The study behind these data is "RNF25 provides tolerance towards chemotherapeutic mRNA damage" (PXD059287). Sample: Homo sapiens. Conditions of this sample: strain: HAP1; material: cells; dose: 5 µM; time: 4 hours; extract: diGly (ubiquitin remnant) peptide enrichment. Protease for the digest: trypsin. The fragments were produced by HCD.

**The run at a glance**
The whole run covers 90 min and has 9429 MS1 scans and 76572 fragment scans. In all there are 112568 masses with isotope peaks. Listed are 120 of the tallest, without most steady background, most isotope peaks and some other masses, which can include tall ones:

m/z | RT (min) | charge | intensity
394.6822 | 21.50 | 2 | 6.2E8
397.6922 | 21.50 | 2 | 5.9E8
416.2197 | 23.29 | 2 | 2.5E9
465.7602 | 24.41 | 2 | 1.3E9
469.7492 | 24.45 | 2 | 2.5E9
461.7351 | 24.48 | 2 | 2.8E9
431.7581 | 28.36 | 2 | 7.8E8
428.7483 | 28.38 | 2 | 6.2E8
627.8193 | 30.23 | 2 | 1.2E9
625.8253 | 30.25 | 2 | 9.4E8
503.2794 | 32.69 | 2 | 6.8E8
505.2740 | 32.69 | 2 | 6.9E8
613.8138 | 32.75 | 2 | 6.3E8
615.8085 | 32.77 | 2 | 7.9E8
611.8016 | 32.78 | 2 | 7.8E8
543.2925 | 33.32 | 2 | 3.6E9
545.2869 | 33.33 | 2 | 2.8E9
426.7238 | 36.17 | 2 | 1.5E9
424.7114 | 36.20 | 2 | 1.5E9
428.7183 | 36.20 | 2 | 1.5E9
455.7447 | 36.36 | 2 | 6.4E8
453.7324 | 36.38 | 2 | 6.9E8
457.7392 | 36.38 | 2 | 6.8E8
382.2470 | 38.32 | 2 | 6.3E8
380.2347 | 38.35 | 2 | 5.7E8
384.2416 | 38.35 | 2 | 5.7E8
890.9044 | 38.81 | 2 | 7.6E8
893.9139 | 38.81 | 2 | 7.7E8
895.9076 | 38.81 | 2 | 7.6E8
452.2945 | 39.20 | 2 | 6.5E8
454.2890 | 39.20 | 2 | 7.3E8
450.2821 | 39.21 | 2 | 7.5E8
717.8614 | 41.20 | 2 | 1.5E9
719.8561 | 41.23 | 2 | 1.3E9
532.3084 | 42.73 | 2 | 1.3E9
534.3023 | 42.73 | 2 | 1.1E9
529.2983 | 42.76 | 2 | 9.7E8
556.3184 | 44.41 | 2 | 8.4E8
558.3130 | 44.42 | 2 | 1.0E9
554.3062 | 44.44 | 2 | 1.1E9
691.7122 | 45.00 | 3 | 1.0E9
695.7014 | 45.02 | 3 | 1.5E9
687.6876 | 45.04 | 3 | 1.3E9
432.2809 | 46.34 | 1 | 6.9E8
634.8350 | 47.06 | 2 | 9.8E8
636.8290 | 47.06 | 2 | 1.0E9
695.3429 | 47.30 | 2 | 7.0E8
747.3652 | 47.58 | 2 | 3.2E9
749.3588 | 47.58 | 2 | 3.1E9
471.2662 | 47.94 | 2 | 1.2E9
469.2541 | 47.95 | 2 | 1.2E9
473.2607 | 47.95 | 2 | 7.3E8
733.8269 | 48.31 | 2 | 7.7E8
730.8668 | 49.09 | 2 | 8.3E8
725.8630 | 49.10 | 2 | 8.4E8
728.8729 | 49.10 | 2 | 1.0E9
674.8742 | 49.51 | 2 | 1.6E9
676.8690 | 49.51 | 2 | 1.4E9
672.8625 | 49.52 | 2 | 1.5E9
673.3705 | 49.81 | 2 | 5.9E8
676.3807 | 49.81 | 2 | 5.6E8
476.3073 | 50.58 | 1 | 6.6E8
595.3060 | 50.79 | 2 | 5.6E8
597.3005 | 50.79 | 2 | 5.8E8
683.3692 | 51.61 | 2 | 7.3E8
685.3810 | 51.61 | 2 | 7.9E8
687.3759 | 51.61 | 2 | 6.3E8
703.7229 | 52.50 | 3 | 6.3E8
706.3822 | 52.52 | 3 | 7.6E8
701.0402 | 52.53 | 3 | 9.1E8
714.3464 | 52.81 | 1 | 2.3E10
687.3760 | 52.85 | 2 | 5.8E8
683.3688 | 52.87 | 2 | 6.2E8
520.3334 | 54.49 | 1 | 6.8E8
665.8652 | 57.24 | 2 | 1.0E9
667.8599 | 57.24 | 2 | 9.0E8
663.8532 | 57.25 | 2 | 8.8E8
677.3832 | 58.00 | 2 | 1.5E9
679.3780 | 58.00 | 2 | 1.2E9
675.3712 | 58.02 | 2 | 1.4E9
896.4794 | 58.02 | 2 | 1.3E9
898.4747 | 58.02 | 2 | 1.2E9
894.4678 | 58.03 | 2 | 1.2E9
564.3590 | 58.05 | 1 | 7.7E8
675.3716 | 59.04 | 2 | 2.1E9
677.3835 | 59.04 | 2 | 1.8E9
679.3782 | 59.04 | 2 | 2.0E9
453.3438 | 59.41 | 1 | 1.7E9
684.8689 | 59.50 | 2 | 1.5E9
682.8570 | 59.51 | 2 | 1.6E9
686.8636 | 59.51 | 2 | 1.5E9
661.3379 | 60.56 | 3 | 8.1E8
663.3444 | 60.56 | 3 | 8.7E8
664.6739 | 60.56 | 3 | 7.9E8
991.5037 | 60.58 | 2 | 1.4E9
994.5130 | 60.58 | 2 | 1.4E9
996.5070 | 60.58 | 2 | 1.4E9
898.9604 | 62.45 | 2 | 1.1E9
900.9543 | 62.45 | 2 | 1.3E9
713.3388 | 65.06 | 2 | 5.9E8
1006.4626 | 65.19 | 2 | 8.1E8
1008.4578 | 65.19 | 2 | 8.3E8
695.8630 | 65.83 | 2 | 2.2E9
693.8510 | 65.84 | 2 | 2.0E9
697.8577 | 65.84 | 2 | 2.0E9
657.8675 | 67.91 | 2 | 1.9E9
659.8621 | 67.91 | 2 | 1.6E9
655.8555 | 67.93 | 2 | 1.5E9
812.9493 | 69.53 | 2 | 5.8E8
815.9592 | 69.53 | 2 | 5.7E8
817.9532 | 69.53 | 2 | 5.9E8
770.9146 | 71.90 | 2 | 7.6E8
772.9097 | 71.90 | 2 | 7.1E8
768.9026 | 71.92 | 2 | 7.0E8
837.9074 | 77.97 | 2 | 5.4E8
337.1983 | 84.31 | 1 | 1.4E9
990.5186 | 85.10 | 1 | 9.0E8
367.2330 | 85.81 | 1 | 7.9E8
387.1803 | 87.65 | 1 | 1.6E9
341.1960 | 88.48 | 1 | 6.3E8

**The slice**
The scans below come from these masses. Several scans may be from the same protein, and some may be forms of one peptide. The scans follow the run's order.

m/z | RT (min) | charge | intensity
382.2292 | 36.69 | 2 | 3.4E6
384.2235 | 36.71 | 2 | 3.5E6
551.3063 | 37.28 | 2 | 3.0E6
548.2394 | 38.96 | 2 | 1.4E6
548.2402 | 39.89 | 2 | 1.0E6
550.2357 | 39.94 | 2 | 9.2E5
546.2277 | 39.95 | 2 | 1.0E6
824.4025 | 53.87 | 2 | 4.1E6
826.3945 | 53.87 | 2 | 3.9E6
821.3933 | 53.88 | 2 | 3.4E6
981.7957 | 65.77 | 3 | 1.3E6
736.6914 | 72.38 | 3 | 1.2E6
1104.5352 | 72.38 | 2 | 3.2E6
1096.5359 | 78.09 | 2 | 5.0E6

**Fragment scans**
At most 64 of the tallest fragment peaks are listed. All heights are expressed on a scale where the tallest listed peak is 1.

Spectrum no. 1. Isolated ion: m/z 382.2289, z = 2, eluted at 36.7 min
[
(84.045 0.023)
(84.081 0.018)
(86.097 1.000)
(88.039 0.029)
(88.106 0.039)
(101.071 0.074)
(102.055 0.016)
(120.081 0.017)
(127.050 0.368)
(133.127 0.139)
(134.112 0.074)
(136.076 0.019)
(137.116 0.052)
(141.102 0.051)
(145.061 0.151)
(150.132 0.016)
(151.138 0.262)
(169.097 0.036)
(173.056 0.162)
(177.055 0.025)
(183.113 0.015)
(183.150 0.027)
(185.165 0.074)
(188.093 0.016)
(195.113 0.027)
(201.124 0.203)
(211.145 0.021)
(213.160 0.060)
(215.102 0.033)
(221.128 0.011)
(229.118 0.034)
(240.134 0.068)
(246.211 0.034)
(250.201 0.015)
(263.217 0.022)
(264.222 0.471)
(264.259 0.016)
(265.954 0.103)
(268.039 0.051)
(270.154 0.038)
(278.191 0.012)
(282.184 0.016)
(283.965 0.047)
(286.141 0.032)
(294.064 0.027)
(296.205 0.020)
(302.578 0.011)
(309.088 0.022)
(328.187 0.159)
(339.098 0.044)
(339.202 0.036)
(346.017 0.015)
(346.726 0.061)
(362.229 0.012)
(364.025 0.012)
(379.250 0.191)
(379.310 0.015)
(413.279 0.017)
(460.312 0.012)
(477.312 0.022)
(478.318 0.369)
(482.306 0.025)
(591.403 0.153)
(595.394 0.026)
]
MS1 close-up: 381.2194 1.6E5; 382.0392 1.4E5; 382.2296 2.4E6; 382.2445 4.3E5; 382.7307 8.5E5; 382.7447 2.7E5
Assignment: GDIVDIK(+4.03), probability 0.99
Fragment ions:
* 86.097 = imm(L/I)
* 88.039 = imm(D)
* 133.127 = y1-H2O+
* 134.112 = y1-NH3+
* 145.061 = a2+
* 151.138 = y1+
* 173.056 = b2+
* 185.165 = int(IV-CO)
* 201.124 = int(DI-CO)
* 213.160 = int(IV)
* 215.102 = int(VD)
* 229.118 = int(DI)
* 246.211 = y2-H2O+
* 264.222 = y2+
* 286.141 = b3+
* 296.205 = y5++
* 328.187 = int(DIV)
* 379.250 = y3+
* 460.312 = y4-H2O+
* 478.318 = y4+
* 591.403 = y5+

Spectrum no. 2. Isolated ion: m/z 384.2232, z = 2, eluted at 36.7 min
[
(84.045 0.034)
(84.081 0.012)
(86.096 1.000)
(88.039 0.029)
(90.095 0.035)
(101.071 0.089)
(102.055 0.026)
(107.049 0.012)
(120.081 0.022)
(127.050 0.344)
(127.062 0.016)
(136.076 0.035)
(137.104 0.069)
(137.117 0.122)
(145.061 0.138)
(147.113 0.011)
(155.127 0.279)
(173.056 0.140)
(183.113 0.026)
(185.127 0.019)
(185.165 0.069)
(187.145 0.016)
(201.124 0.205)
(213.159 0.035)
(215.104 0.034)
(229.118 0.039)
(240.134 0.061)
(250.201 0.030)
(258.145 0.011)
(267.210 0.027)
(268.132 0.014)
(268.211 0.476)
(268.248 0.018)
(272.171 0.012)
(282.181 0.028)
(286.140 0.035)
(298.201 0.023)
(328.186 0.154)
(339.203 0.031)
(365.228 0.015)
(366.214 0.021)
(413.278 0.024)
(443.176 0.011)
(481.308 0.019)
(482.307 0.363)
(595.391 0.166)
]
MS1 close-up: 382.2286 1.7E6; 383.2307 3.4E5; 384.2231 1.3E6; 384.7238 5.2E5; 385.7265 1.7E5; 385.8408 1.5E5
Against scan 1, the neutral mass is about 3.99 Da heavier. Recurring here: scan 1's b2+ and b3+. Shifted by that mass, divided by the ion's charge: that scan's y1+ to 155.127, y2+ to 268.211, y4+ to 482.307, y5+ to 595.391, y5++ to 298.201.
Assignment: GDIVDIK(+8.01), probability 0.90
Fragment ions:
* 86.096 = imm(L/I)
* 88.039 = imm(D)
* 137.117 = y1-H2O+
* 145.061 = a2+
* 155.127 = y1+
* 173.056 = b2+
* 185.165 = int(IV-CO)
* 201.124 = int(DI-CO)
* 213.159 = int(IV)
* 215.104 = int(VD)
* 229.118 = int(DI)
* 250.201 = y2-H2O+
* 258.145 = a3+
* 268.132 = b3-H2O+
* 268.211 = y2+
* 286.140 = b3+
* 298.201 = y5++
* 328.186 = int(DIV)
* 365.228 = y3-H2O+
* 366.214 = y3-NH3+
* 482.307 = y4+
* 595.391 = y5+

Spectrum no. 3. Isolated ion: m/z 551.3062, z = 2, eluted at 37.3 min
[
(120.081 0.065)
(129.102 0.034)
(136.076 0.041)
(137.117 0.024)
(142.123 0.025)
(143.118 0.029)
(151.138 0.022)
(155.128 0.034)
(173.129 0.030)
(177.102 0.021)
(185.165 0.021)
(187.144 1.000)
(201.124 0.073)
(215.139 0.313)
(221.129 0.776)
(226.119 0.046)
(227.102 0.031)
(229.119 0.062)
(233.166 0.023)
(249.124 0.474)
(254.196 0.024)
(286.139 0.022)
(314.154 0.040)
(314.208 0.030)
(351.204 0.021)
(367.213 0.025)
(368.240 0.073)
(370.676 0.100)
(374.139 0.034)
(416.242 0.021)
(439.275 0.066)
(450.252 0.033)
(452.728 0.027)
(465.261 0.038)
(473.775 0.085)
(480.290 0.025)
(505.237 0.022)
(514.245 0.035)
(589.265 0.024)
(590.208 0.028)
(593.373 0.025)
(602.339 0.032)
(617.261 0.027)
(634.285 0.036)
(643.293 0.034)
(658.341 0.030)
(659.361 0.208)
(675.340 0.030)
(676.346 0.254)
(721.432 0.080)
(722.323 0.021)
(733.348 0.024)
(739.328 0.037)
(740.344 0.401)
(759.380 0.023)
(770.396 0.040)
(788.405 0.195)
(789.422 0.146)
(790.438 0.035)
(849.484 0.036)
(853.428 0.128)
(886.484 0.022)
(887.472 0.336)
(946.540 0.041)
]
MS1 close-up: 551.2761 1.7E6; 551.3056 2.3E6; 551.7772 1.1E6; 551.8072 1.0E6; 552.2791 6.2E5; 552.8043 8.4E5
Assignment: TIVEGYANVK(+8.01), probability 0.99
Fragment ions:
* 136.076 = imm(Y)
* 137.117 = y1-H2O+
* 155.128 = y1+
* 187.144 = a2+
* 215.139 = b2+
* 254.196 = y2+
* 286.139 = int(VEG)
* 314.208 = b3+
* 368.240 = y3+
* 439.275 = y4+
* 602.339 = y5+
* 659.361 = y6+
* 770.396 = y7-H2O+
* 788.405 = y7+
* 887.472 = y8+

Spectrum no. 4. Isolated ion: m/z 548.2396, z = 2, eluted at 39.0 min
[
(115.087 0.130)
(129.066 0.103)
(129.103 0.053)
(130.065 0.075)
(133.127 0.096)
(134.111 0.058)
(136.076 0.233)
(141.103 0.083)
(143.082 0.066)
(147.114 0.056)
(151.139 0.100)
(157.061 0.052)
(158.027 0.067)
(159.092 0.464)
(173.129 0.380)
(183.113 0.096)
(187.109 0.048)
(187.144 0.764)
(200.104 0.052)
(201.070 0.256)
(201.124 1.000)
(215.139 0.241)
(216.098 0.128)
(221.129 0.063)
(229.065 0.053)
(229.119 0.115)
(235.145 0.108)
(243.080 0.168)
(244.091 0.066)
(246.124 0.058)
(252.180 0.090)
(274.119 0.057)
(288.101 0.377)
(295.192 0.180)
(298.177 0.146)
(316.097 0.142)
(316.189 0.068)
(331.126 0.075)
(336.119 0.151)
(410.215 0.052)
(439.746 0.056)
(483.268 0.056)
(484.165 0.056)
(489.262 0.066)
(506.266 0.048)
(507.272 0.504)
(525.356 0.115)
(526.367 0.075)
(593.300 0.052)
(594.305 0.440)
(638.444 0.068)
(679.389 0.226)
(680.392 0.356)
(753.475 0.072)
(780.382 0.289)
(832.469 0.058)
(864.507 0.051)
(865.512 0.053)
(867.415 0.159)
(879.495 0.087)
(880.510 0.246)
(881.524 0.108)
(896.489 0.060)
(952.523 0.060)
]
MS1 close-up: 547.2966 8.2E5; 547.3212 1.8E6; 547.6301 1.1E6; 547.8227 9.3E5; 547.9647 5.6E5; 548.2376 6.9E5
Assignment: C[+125.0477]SWSPDGSK[+4.0251], probability 0.90
Fragment ions:
* 133.127 = y1-H2O+
* 134.111 = y1-NH3+
* 151.139 = y1+
* 159.092 = imm(W)
* 201.070 = a1+
* 288.101 = a2+
* 295.192 = y3+
* 316.097 = b2+
* 410.215 = y4+
* 484.165 = b3-H2O+
* 489.262 = y5-H2O+
* 507.272 = y5+
* 594.305 = y6+
* 780.382 = y7+
* 867.415 = y8+

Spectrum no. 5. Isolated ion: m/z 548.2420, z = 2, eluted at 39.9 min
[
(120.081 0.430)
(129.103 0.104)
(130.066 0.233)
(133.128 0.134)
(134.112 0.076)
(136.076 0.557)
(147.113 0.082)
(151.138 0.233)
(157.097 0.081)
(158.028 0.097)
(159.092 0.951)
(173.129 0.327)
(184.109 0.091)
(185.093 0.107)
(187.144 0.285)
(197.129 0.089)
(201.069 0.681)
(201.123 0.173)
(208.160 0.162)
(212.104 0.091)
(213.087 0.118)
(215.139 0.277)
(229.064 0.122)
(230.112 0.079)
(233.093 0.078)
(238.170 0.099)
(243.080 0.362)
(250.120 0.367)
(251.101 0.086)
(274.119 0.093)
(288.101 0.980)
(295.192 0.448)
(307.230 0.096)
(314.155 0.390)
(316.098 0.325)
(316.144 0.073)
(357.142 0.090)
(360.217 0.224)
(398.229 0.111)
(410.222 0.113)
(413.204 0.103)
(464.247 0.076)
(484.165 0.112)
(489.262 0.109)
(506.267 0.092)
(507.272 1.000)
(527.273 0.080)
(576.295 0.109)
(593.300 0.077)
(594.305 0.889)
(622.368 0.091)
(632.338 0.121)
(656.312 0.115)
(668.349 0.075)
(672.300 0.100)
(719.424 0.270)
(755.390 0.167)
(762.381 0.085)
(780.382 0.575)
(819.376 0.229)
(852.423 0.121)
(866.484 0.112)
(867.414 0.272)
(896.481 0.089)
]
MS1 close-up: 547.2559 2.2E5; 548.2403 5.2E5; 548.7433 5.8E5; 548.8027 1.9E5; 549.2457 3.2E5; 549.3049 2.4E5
Same precursor as scan 4. Shared peaks include that scan's b2+, y1+, y3+, y4+, y5+, y6+, y7+ and y8+.
Assignment: C[+125.0477]SWSPDGSK[+4.0251], probability 0.90
Fragment ions:
* 133.128 = y1-H2O+
* 134.112 = y1-NH3+
* 151.138 = y1+
* 157.097 = int(SP-CO)
* 159.092 = imm(W)
* 185.093 = int(SP)
* 201.069 = a1+
* 213.087 = int(PD)
* 238.170 = y2+
* 274.119 = int(SW)
* 288.101 = a2+
* 295.192 = y3+
* 316.098 = b2+
* 357.142 = int(SPDG)
* 410.222 = y4+
* 484.165 = b3-H2O+
* 489.262 = y5-H2O+
* 507.272 = y5+
* 576.295 = y6-H2O+
* 594.305 = y6+
* 762.381 = y7-H2O+
* 780.382 = y7+
* 867.414 = y8+

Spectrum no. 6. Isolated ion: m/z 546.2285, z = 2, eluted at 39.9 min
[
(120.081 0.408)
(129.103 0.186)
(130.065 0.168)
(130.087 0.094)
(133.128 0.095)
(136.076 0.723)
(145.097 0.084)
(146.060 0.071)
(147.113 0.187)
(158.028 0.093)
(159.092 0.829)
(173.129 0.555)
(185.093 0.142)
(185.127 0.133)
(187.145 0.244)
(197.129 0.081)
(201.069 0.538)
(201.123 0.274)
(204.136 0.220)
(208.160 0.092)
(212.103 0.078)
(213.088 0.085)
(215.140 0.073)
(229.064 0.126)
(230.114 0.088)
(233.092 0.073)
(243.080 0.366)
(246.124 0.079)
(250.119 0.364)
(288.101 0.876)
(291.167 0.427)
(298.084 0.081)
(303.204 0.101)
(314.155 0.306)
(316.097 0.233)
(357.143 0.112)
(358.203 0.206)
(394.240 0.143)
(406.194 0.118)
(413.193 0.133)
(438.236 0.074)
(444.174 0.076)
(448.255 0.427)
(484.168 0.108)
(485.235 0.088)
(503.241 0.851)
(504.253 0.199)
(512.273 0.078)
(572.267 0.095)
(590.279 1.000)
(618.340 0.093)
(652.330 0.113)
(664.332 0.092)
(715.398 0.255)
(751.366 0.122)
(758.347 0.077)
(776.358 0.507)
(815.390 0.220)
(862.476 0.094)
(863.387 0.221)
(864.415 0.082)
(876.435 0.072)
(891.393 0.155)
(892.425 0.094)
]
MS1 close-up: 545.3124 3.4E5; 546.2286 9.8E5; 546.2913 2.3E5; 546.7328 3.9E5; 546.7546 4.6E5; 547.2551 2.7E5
Relative to scan 4, this peptide measures about 4.02 Da lighter. The peaks in common include scan 4's b2+. Moved by the same mass: that scan's y1+ to 147.113, y3+ to 291.167, y4+ to 406.194, y6+ to 590.279, y7+ to 776.358.
Assignment: C[+125.0477]SWSPDGSK, probability 0.90
Fragment ions:
* 129.103 = y1-H2O+
* 130.087 = y1-NH3+
* 147.113 = y1+
* 159.092 = imm(W)
* 185.093 = int(SP)
* 201.069 = a1+
* 213.088 = int(PD)
* 288.101 = a2+
* 291.167 = y3+
* 298.084 = b2-H2O+
* 316.097 = b2+
* 357.143 = int(SPDG)
* 406.194 = y4+
* 484.168 = b3-H2O+
* 485.235 = y5-H2O+
* 572.267 = y6-H2O+
* 590.279 = y6+
* 758.347 = y7-H2O+
* 776.358 = y7+
* 863.387 = y8+

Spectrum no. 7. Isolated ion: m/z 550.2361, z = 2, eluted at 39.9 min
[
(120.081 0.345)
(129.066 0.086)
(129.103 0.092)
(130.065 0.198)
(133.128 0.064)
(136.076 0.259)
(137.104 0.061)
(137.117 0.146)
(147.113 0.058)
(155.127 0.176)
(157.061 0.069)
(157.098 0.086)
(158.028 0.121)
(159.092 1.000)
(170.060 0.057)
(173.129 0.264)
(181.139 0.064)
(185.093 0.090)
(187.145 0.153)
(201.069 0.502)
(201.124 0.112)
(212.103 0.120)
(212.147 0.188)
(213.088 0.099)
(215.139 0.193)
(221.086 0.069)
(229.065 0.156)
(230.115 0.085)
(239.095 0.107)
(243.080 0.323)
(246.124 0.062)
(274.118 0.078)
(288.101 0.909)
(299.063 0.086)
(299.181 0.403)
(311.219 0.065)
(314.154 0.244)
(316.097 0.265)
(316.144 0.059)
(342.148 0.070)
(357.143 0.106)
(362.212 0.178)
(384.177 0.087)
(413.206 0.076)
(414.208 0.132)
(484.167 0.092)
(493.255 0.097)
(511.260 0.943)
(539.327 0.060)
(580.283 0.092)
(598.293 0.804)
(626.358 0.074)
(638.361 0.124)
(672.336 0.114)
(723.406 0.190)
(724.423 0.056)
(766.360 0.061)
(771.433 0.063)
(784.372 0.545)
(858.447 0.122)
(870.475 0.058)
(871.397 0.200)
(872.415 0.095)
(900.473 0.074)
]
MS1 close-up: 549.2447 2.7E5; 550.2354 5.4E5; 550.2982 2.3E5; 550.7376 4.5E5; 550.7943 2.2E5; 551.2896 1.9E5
Relative to scan 6, this peptide measures about 8.02 Da heavier. The peaks in common include that scan's b2+. Moved by the same mass: that scan's y1+ to 155.127, y3+ to 299.181, y4+ to 414.208, y6+ to 598.293, y7+ to 784.372.
Assignment: C[+125.0477]SWSPDGSK[+8.0142], probability 0.90
Fragment ions:
* 137.117 = y1-H2O+
* 155.127 = y1+
* 157.098 = int(SP-CO)
* 159.092 = imm(W)
* 185.093 = int(SP)
* 201.069 = a1+
* 213.088 = int(PD)
* 246.124 = int(SW-CO)
* 274.118 = int(SW)
* 288.101 = a2+
* 299.181 = y3+
* 316.097 = b2+
* 357.143 = int(SPDG)
* 384.177 = y7-NH3++
* 414.208 = y4+
* 484.167 = b3-H2O+
* 493.255 = y5-H2O+
* 511.260 = y5+
* 580.283 = y6-H2O+
* 598.293 = y6+
* 766.360 = y7-H2O+
* 784.372 = y7+
* 871.397 = y8+

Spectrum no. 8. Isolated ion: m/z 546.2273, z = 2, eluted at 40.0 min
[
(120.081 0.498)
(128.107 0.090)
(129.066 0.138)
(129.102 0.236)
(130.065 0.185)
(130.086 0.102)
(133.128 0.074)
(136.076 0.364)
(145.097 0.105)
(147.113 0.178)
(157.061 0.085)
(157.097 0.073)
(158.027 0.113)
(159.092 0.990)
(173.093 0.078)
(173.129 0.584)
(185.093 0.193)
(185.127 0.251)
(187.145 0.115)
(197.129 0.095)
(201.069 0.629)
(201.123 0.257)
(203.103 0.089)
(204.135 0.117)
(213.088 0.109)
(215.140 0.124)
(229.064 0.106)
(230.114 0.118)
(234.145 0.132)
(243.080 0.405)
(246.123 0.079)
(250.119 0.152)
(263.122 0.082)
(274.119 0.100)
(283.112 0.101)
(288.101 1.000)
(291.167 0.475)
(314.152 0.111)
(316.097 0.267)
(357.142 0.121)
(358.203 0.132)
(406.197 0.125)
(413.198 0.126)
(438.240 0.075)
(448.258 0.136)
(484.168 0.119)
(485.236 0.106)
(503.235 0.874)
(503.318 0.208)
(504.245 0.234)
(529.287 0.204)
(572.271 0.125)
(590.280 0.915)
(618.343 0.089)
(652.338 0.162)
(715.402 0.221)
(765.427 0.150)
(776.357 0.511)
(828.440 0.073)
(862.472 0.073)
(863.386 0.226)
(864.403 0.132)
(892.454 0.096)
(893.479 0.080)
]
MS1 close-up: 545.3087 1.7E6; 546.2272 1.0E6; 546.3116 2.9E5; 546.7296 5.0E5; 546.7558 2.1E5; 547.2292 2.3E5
The same precursor as scan 6 and at about the same time. Shared peaks include scan 6's b2+, y1+, y3+, y4+, y6+, y7+ and y8+.
Assignment: C[+125.0477]SWSPDGSK, probability 0.90
Fragment ions:
* 129.102 = y1-H2O+
* 130.086 = y1-NH3+
* 147.113 = y1+
* 157.097 = int(SP-CO)
* 159.092 = imm(W)
* 185.093 = int(SP)
* 201.069 = a1+
* 213.088 = int(PD)
* 234.145 = y2+
* 246.123 = int(SW-CO)
* 274.119 = int(SW)
* 288.101 = a2+
* 291.167 = y3+
* 316.097 = b2+
* 357.142 = int(SPDG)
* 406.197 = y4+
* 484.168 = b3-H2O+
* 485.236 = y5-H2O+
* 572.271 = y6-H2O+
* 590.280 = y6+
* 776.357 = y7+
* 863.386 = y8+

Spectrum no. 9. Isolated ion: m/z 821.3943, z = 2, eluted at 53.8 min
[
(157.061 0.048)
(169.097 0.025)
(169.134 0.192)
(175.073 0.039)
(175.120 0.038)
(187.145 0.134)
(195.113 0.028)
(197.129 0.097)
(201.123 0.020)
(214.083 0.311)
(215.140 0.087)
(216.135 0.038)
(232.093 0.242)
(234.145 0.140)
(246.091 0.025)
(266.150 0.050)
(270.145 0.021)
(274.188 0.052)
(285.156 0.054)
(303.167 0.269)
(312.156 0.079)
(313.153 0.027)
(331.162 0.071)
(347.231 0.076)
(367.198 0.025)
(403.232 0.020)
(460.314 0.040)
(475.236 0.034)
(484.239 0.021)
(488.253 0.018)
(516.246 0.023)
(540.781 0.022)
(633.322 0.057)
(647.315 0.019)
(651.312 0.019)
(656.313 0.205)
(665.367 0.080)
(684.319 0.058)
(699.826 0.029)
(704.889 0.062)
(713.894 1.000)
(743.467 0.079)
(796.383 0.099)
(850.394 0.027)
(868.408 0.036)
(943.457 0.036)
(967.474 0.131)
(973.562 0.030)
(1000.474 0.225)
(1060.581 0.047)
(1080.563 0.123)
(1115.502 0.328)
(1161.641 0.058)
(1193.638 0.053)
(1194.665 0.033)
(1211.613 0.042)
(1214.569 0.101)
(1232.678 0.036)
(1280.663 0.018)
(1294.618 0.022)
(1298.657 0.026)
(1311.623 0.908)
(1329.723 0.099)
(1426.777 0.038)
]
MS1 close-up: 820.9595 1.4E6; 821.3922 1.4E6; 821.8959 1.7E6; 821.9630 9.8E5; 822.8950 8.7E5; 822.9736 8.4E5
Assignment: SSGVPVDGFYTEEVR, probability 0.99
Fragment ions:
* 157.061 = b2-H2O+
* 169.134 = int(VP-CO)
* 175.073 = b2+
* 175.120 = y1+
* 197.129 = int(VP)
* 214.083 = b3-H2O+
* 232.093 = b3+
* 274.188 = y2+
* 303.167 = a4+
* 312.156 = int(PVD)
* 313.153 = b4-H2O+
* 331.162 = b4+
* 403.232 = y3+
* 516.246 = int(PVDGF)
* 633.322 = y5+
* 647.315 = y11-H2O++
* 656.313 = y11++
* 796.383 = y6+
* 943.457 = y7+
* 1000.474 = y8+
* 1115.502 = y9+
* 1214.569 = y10+
* 1311.623 = y11+
Further peaks fit a co-eluting peptide: TLPPATSTEPSVILSK (2+), giving b2+ 215.140, y2+ 234.145, y3+ 347.231, y4+ 460.314, y7+ 743.467, y9+ 973.562, y11+ 1161.641, y12+ 1232.678, y13+ 1329.723, y14+ 1426.777

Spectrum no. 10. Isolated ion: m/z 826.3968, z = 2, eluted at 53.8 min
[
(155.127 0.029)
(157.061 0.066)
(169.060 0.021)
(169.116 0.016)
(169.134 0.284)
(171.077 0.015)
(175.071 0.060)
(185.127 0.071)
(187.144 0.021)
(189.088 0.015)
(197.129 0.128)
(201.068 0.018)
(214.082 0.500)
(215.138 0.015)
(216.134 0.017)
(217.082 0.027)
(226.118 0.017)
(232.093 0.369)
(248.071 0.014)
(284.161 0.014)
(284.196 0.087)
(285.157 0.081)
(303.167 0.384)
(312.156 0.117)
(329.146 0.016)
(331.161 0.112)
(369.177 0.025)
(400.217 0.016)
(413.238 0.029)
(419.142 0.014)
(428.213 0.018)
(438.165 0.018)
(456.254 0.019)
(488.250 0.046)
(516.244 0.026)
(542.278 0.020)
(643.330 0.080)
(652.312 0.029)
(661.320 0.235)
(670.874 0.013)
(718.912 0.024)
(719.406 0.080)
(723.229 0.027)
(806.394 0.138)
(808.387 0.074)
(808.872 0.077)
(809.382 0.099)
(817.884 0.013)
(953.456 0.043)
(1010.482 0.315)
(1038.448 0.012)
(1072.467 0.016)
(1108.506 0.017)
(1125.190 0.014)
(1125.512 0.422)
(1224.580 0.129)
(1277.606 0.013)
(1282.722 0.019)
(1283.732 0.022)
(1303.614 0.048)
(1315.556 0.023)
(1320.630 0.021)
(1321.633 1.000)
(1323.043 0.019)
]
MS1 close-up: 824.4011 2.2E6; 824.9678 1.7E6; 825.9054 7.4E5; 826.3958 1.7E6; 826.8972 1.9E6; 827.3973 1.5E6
Compared with scan 9, the neutral mass is about 10.00 Da heavier. Recurring here: that scan's b2+, b3+ and b4+. Shifted by that mass: that scan's y1+ to 185.127, y2+ to 284.196, y3+ to 413.238, y5+ to 643.330, y6+ to 806.394.
Assignment: SSGVPVDGFYTEEVR(+10.01), probability 0.99
Fragment ions:
* 157.061 = b2-H2O+
* 169.134 = int(VP-CO)
* 175.071 = b2+
* 185.127 = y1+
* 197.129 = int(VP)
* 214.082 = b3-H2O+
* 232.093 = b3+
* 284.196 = y2+
* 303.167 = a4+
* 312.156 = int(PVD)
* 331.161 = b4+
* 369.177 = int(PVDG)
* 400.217 = a5+
* 413.238 = y3+
* 428.213 = b5+
* 516.244 = int(PVDGF)
* 542.278 = y4+
* 643.330 = y5+
* 652.312 = y11-H2O++
* 661.320 = y11++
* 806.394 = y6+
* 817.884 = parent-NH3++
* 953.456 = y7+
* 1010.482 = y8+
* 1125.512 = y9+
* 1224.580 = y10+
* 1303.614 = y11-H2O+
* 1321.633 = y11+

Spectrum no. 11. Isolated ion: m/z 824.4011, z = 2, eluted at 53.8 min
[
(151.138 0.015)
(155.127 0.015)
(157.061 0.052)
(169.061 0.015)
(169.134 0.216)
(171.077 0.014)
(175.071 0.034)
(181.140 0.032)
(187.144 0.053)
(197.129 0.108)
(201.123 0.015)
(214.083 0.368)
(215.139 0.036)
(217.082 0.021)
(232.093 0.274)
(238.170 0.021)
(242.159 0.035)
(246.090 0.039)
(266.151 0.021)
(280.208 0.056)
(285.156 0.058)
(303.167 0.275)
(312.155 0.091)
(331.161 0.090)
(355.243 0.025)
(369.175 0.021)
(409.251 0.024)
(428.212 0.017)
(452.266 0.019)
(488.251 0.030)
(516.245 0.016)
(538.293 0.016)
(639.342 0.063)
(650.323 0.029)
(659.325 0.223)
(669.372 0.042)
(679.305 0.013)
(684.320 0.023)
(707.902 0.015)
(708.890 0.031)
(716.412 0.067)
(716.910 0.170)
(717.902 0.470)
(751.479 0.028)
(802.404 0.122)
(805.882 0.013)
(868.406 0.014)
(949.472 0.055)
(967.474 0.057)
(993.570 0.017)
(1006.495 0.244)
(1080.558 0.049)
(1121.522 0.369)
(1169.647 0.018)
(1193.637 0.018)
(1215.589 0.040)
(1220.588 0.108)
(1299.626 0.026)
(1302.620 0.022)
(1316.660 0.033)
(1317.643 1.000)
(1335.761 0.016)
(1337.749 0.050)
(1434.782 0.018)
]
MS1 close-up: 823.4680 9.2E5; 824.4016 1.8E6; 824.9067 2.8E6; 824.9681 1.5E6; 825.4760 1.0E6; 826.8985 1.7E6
Relative to scan 9, this peptide measures about 6.01 Da heavier. The peaks in common include that scan's b2+, b3+ and b4+. Moved by the same mass: scan 9's y1+ to 181.140, y2+ to 280.208, y3+ to 409.251, y5+ to 639.342, y6+ to 802.404.
Assignment: SSGVPVDGFYTEEVR(+6.02), probability 0.99
Fragment ions:
* 157.061 = b2-H2O+
* 169.134 = int(VP-CO)
* 175.071 = b2+
* 181.140 = y1+
* 197.129 = int(VP)
* 214.083 = b3-H2O+
* 232.093 = b3+
* 280.208 = y2+
* 303.167 = a4+
* 312.155 = int(PVD)
* 331.161 = b4+
* 369.175 = int(PVDG)
* 409.251 = y3+
* 428.212 = b5+
* 516.245 = int(PVDGF)
* 538.293 = y4+
* 639.342 = y5+
* 650.323 = y11-H2O++
* 659.325 = y11++
* 679.305 = int(PVDGFY)
* 802.404 = y6+
* 949.472 = y7+
* 1006.495 = y8+
* 1121.522 = y9+
* 1220.588 = y10+
* 1299.626 = y11-H2O+
* 1317.643 = y11+

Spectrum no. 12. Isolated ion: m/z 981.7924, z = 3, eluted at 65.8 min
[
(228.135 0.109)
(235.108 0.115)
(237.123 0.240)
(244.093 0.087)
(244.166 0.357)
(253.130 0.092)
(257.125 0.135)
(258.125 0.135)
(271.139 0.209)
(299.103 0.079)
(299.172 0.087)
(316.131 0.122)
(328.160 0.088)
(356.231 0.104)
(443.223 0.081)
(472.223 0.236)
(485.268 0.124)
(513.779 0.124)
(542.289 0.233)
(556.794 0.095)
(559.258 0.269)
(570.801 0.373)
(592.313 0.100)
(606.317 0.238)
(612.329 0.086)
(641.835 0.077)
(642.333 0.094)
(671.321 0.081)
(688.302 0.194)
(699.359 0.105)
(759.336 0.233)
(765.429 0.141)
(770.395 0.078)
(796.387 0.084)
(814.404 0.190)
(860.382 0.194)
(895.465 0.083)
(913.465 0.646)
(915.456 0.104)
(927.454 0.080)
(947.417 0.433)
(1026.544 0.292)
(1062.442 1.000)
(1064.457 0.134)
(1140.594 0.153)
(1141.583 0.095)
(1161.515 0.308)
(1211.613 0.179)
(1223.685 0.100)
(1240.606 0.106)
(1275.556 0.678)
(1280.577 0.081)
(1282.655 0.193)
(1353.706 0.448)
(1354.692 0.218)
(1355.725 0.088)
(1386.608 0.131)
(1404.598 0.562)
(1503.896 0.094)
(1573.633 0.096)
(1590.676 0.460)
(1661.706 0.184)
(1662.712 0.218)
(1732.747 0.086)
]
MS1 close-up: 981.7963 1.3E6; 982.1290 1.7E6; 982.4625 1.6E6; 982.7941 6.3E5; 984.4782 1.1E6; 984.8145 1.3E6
Assignment: LK[+114.0429]EVDDVLGGAAAWENVDSTAESC[+125.0477]PK, probability 0.90
Fragment ions:
* 228.135 = int(LGG)
* 244.093 = int(EN)
* 244.166 = y2+
* 257.125 = int(GGAA)
* 258.125 = int(AW)
* 271.139 = int(GAAA)
* 299.172 = int(LGGA)
* 316.131 = int(WE)
* 356.231 = b2+
* 472.223 = y3+
* 485.268 = b3+
* 513.779 = b8++
* 542.289 = b9++
* 559.258 = y4+
* 570.801 = b10++
* 606.317 = b11++
* 641.835 = b12++
* 642.333 = b12++ 13C
* 688.302 = y5+
* 699.359 = b5+
* 759.336 = y6+
* 770.395 = b14++
* 796.387 = b6-H2O+
* 814.404 = b6+
* 860.382 = y7+
* 895.465 = b7-H2O+
* 913.465 = b7+
* 947.417 = y8+
* 1026.544 = b8+
* 1062.442 = y9+
* 1140.594 = b10+
* 1161.515 = y10+
* 1211.613 = b11+
* 1275.556 = y11+
* 1282.655 = b12+
* 1353.706 = b13+
* 1404.598 = y12+
* 1573.633 = y13-NH3+
* 1590.676 = y13+
* 1661.706 = y14+
* 1662.712 = y14+ 13C
* 1732.747 = y15+

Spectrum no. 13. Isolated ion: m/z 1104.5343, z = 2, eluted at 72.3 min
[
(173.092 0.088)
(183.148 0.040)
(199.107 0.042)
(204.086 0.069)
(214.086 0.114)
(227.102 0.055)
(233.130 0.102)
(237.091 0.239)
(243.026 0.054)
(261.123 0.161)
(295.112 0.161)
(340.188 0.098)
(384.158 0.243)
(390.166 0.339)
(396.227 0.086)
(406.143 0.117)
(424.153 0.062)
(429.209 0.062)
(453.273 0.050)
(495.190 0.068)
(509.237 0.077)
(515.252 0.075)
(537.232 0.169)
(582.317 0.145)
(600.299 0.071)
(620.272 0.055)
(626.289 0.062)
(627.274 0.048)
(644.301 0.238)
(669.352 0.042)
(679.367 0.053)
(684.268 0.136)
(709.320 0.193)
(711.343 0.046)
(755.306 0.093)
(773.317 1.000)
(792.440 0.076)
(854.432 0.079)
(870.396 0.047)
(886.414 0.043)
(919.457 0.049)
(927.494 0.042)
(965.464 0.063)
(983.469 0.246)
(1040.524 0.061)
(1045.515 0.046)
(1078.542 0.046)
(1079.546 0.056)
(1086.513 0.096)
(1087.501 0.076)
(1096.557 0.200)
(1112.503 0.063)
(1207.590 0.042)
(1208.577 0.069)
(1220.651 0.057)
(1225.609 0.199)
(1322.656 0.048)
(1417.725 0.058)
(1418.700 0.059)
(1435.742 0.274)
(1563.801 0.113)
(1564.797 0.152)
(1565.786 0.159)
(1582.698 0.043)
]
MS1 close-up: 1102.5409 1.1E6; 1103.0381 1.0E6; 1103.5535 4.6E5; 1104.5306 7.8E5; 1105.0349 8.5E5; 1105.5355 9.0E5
Assignment: TNGK(+114.04)EPELLEPIPYEFM(+15.99)A, probability 0.99
Fragment ions:
* 173.092 = y2-CH4SO+
* 199.107 = int(EP-CO)
* 227.102 = int(EP)
* 233.130 = int(PY-CO)
* 237.091 = y2+
* 261.123 = int(PY)
* 295.112 = int(FM(+15.99))
* 340.188 = int(PEL)
* 384.158 = y3+
* 390.166 = int(PYE)
* 406.143 = int(EFM(+15.99)-H2O)
* 424.153 = int(EFM(+15.99))
* 429.209 = int(GK(+114.04)E)
* 453.273 = int(PELL)
* 495.190 = y4-H2O+
* 515.252 = b4+
* 537.232 = int(PYEF)
* 582.317 = int(PELLE)
* 600.299 = int(PIPYE)
* 626.289 = b5-H2O+
* 627.274 = b5-NH3+
* 644.301 = b5+
* 679.367 = int(PELLEP)
* 684.268 = int(PYEFM(+15.99))
* 709.320 = y6-CH4SO+
* 755.306 = y6-H2O+
* 773.317 = y6+
* 870.396 = b7+
* 886.414 = y7+
* 919.457 = y8-CH4SO+
* 965.464 = b8-H2O+
* 983.469 = b8+
* 1078.542 = b9-H2O+
* 1079.546 = b9-NH3+
* 1096.557 = b9+
* 1112.503 = y9+
* 1207.590 = b10-H2O+
* 1208.577 = b10-NH3+
* 1225.609 = b10+
* 1322.656 = b11+
* 1417.725 = b12-H2O+
* 1418.700 = b12-NH3+
* 1435.742 = b12+

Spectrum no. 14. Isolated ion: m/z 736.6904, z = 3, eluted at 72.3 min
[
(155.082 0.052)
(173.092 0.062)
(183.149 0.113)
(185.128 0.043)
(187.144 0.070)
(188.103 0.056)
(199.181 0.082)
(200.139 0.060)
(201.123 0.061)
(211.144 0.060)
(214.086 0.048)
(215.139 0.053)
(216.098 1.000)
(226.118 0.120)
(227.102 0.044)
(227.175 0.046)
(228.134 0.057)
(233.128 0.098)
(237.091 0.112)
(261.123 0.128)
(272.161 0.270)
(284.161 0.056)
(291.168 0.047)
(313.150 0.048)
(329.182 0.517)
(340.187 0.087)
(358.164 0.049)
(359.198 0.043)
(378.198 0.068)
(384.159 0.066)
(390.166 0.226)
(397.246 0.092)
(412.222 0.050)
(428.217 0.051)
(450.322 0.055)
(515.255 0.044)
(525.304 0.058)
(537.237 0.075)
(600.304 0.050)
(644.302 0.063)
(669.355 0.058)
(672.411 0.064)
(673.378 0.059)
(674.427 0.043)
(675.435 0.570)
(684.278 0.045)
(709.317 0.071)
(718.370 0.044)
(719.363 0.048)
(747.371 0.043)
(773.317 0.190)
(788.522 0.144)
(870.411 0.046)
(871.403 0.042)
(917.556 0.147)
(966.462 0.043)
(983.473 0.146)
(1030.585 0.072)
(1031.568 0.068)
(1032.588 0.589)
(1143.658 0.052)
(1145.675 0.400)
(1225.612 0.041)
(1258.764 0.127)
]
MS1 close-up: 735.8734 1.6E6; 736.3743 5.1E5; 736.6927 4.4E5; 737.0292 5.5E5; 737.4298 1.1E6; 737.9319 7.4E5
The same neutral mass as scan 13, in a different charge state and at about the same time. The peaks in common include scan 13's b4+, b5+, b7+, b8+, b10+, y2+, y3+ and y6+.
Assignment: TNGK(+114.04)EPELLEPIPYEFM(+15.99)A, probability 0.99
Fragment ions:
* 173.092 = y2-CH4SO+
* 188.103 = a2+
* 216.098 = b2+
* 237.091 = y2+
* 340.187 = int(PEL)
* 384.159 = y3+
* 390.166 = int(PYE)
* 515.255 = b4+
* 537.237 = int(PYEF)
* 600.304 = int(PIPYE)
* 644.302 = b5+
* 709.317 = y6-CH4SO+
* 718.370 = b12++
* 747.371 = int(PIPYEF)
* 773.317 = y6+
* 870.411 = b7+
* 966.462 = b8-NH3+
* 983.473 = b8+
* 1225.612 = b10+

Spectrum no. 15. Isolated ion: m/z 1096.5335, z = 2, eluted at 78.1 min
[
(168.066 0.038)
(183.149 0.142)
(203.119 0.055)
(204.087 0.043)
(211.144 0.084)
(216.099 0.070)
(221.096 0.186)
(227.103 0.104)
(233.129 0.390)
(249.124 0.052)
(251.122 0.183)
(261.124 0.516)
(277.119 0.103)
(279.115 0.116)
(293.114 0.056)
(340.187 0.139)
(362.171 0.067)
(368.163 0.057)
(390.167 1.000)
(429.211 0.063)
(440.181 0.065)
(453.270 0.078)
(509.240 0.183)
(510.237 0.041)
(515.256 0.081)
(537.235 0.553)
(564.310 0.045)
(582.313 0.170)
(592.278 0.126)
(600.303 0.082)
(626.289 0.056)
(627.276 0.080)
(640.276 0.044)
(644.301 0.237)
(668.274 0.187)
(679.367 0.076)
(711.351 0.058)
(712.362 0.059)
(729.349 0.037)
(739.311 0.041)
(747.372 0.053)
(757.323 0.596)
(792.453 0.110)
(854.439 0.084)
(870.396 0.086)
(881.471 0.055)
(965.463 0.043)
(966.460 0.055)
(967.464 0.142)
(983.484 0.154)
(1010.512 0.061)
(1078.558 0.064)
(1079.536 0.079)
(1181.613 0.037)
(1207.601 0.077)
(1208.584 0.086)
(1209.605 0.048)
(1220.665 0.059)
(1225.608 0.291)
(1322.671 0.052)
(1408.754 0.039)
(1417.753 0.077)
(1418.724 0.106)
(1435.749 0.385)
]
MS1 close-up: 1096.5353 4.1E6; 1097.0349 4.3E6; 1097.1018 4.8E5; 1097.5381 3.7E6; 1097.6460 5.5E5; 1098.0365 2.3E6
Compared with scan 14, the neutral mass is about 16.00 Da lighter. The peaks in common include scan 14's b2+, b4+, b5+, b7+, b8+ and b10+. Moved by the same mass: scan 14's y2+ to 221.096, y3+ to 368.163, y6+ to 757.323.
Assignment: TNGK(+114.04)EPELLEPIPYEFMA, probability 0.99
Fragment ions:
* 216.099 = b2+
* 221.096 = y2+
* 340.187 = int(PEL)
* 368.163 = y3+
* 390.167 = int(PYE)
* 429.211 = int(GK(+114.04)E)
* 440.181 = int(YEF)
* 453.270 = int(PELL)
* 515.256 = b4+
* 537.235 = int(PYEF)
* 582.313 = int(PELLE)
* 600.303 = int(PIPYE)
* 626.289 = b5-H2O+
* 627.276 = b5-NH3+
* 644.301 = b5+
* 668.274 = int(PYEFM)
* 679.367 = int(PELLEP)
* 739.311 = y6-H2O+
* 747.372 = int(PIPYEF)
* 757.323 = y6+
* 870.396 = b7+
* 965.463 = b8-H2O+
* 966.460 = b8-NH3+
* 967.464 = y8+
* 983.484 = b8+
* 1078.558 = b9-H2O+
* 1079.536 = b9-NH3+
* 1207.601 = b10-H2O+
* 1208.584 = b10-NH3+
* 1225.608 = b10+
* 1322.671 = b11+
* 1417.753 = b12-H2O+
* 1418.724 = b12-NH3+
* 1435.749 = b12+

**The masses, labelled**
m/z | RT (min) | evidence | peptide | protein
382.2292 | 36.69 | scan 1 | GDIVDIK(+4.03) | RPL21
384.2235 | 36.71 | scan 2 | GDIVDIK(+8.01) | RPL21
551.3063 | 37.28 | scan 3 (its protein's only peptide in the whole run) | TIVEGYANVK(+8.01) | VPS50 (rests on one peptide)
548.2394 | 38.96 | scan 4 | C[+125.0477]SWSPDGSK[+4.0251] | SNRNP40
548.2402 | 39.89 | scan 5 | C[+125.0477]SWSPDGSK[+4.0251] | SNRNP40
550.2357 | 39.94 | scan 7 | C[+125.0477]SWSPDGSK[+8.0142] | SNRNP40
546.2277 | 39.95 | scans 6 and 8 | C[+125.0477]SWSPDGSK | SNRNP40
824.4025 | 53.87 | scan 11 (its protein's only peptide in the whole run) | SSGVPVDGFYTEEVR(+6.02) | NTPCR (rests on one peptide)
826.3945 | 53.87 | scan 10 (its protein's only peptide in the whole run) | SSGVPVDGFYTEEVR(+10.01) | NTPCR (rests on one peptide)
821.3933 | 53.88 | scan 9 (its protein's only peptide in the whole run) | SSGVPVDGFYTEEVR | NTPCR (rests on one peptide)
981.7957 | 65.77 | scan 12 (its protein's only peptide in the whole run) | LK[+114.0429]EVDDVLGGAAAWENVDSTAESC[+125.0477]PK | POLR3K (rests on one peptide)
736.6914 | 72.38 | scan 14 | TNGK(+114.04)EPELLEPIPYEFM(+15.99)A | RPL21
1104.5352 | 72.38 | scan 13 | TNGK(+114.04)EPELLEPIPYEFM(+15.99)A | RPL21
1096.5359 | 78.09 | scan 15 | TNGK(+114.04)EPELLEPIPYEFMA | RPL21

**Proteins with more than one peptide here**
- Scans 1, 2, 13, 14 and 15: 2 peptides of Large ribosomal subunit protein eL21 (RPL21, P46778). These scans cover residues 37-43 and 143-160 of its 160 residues.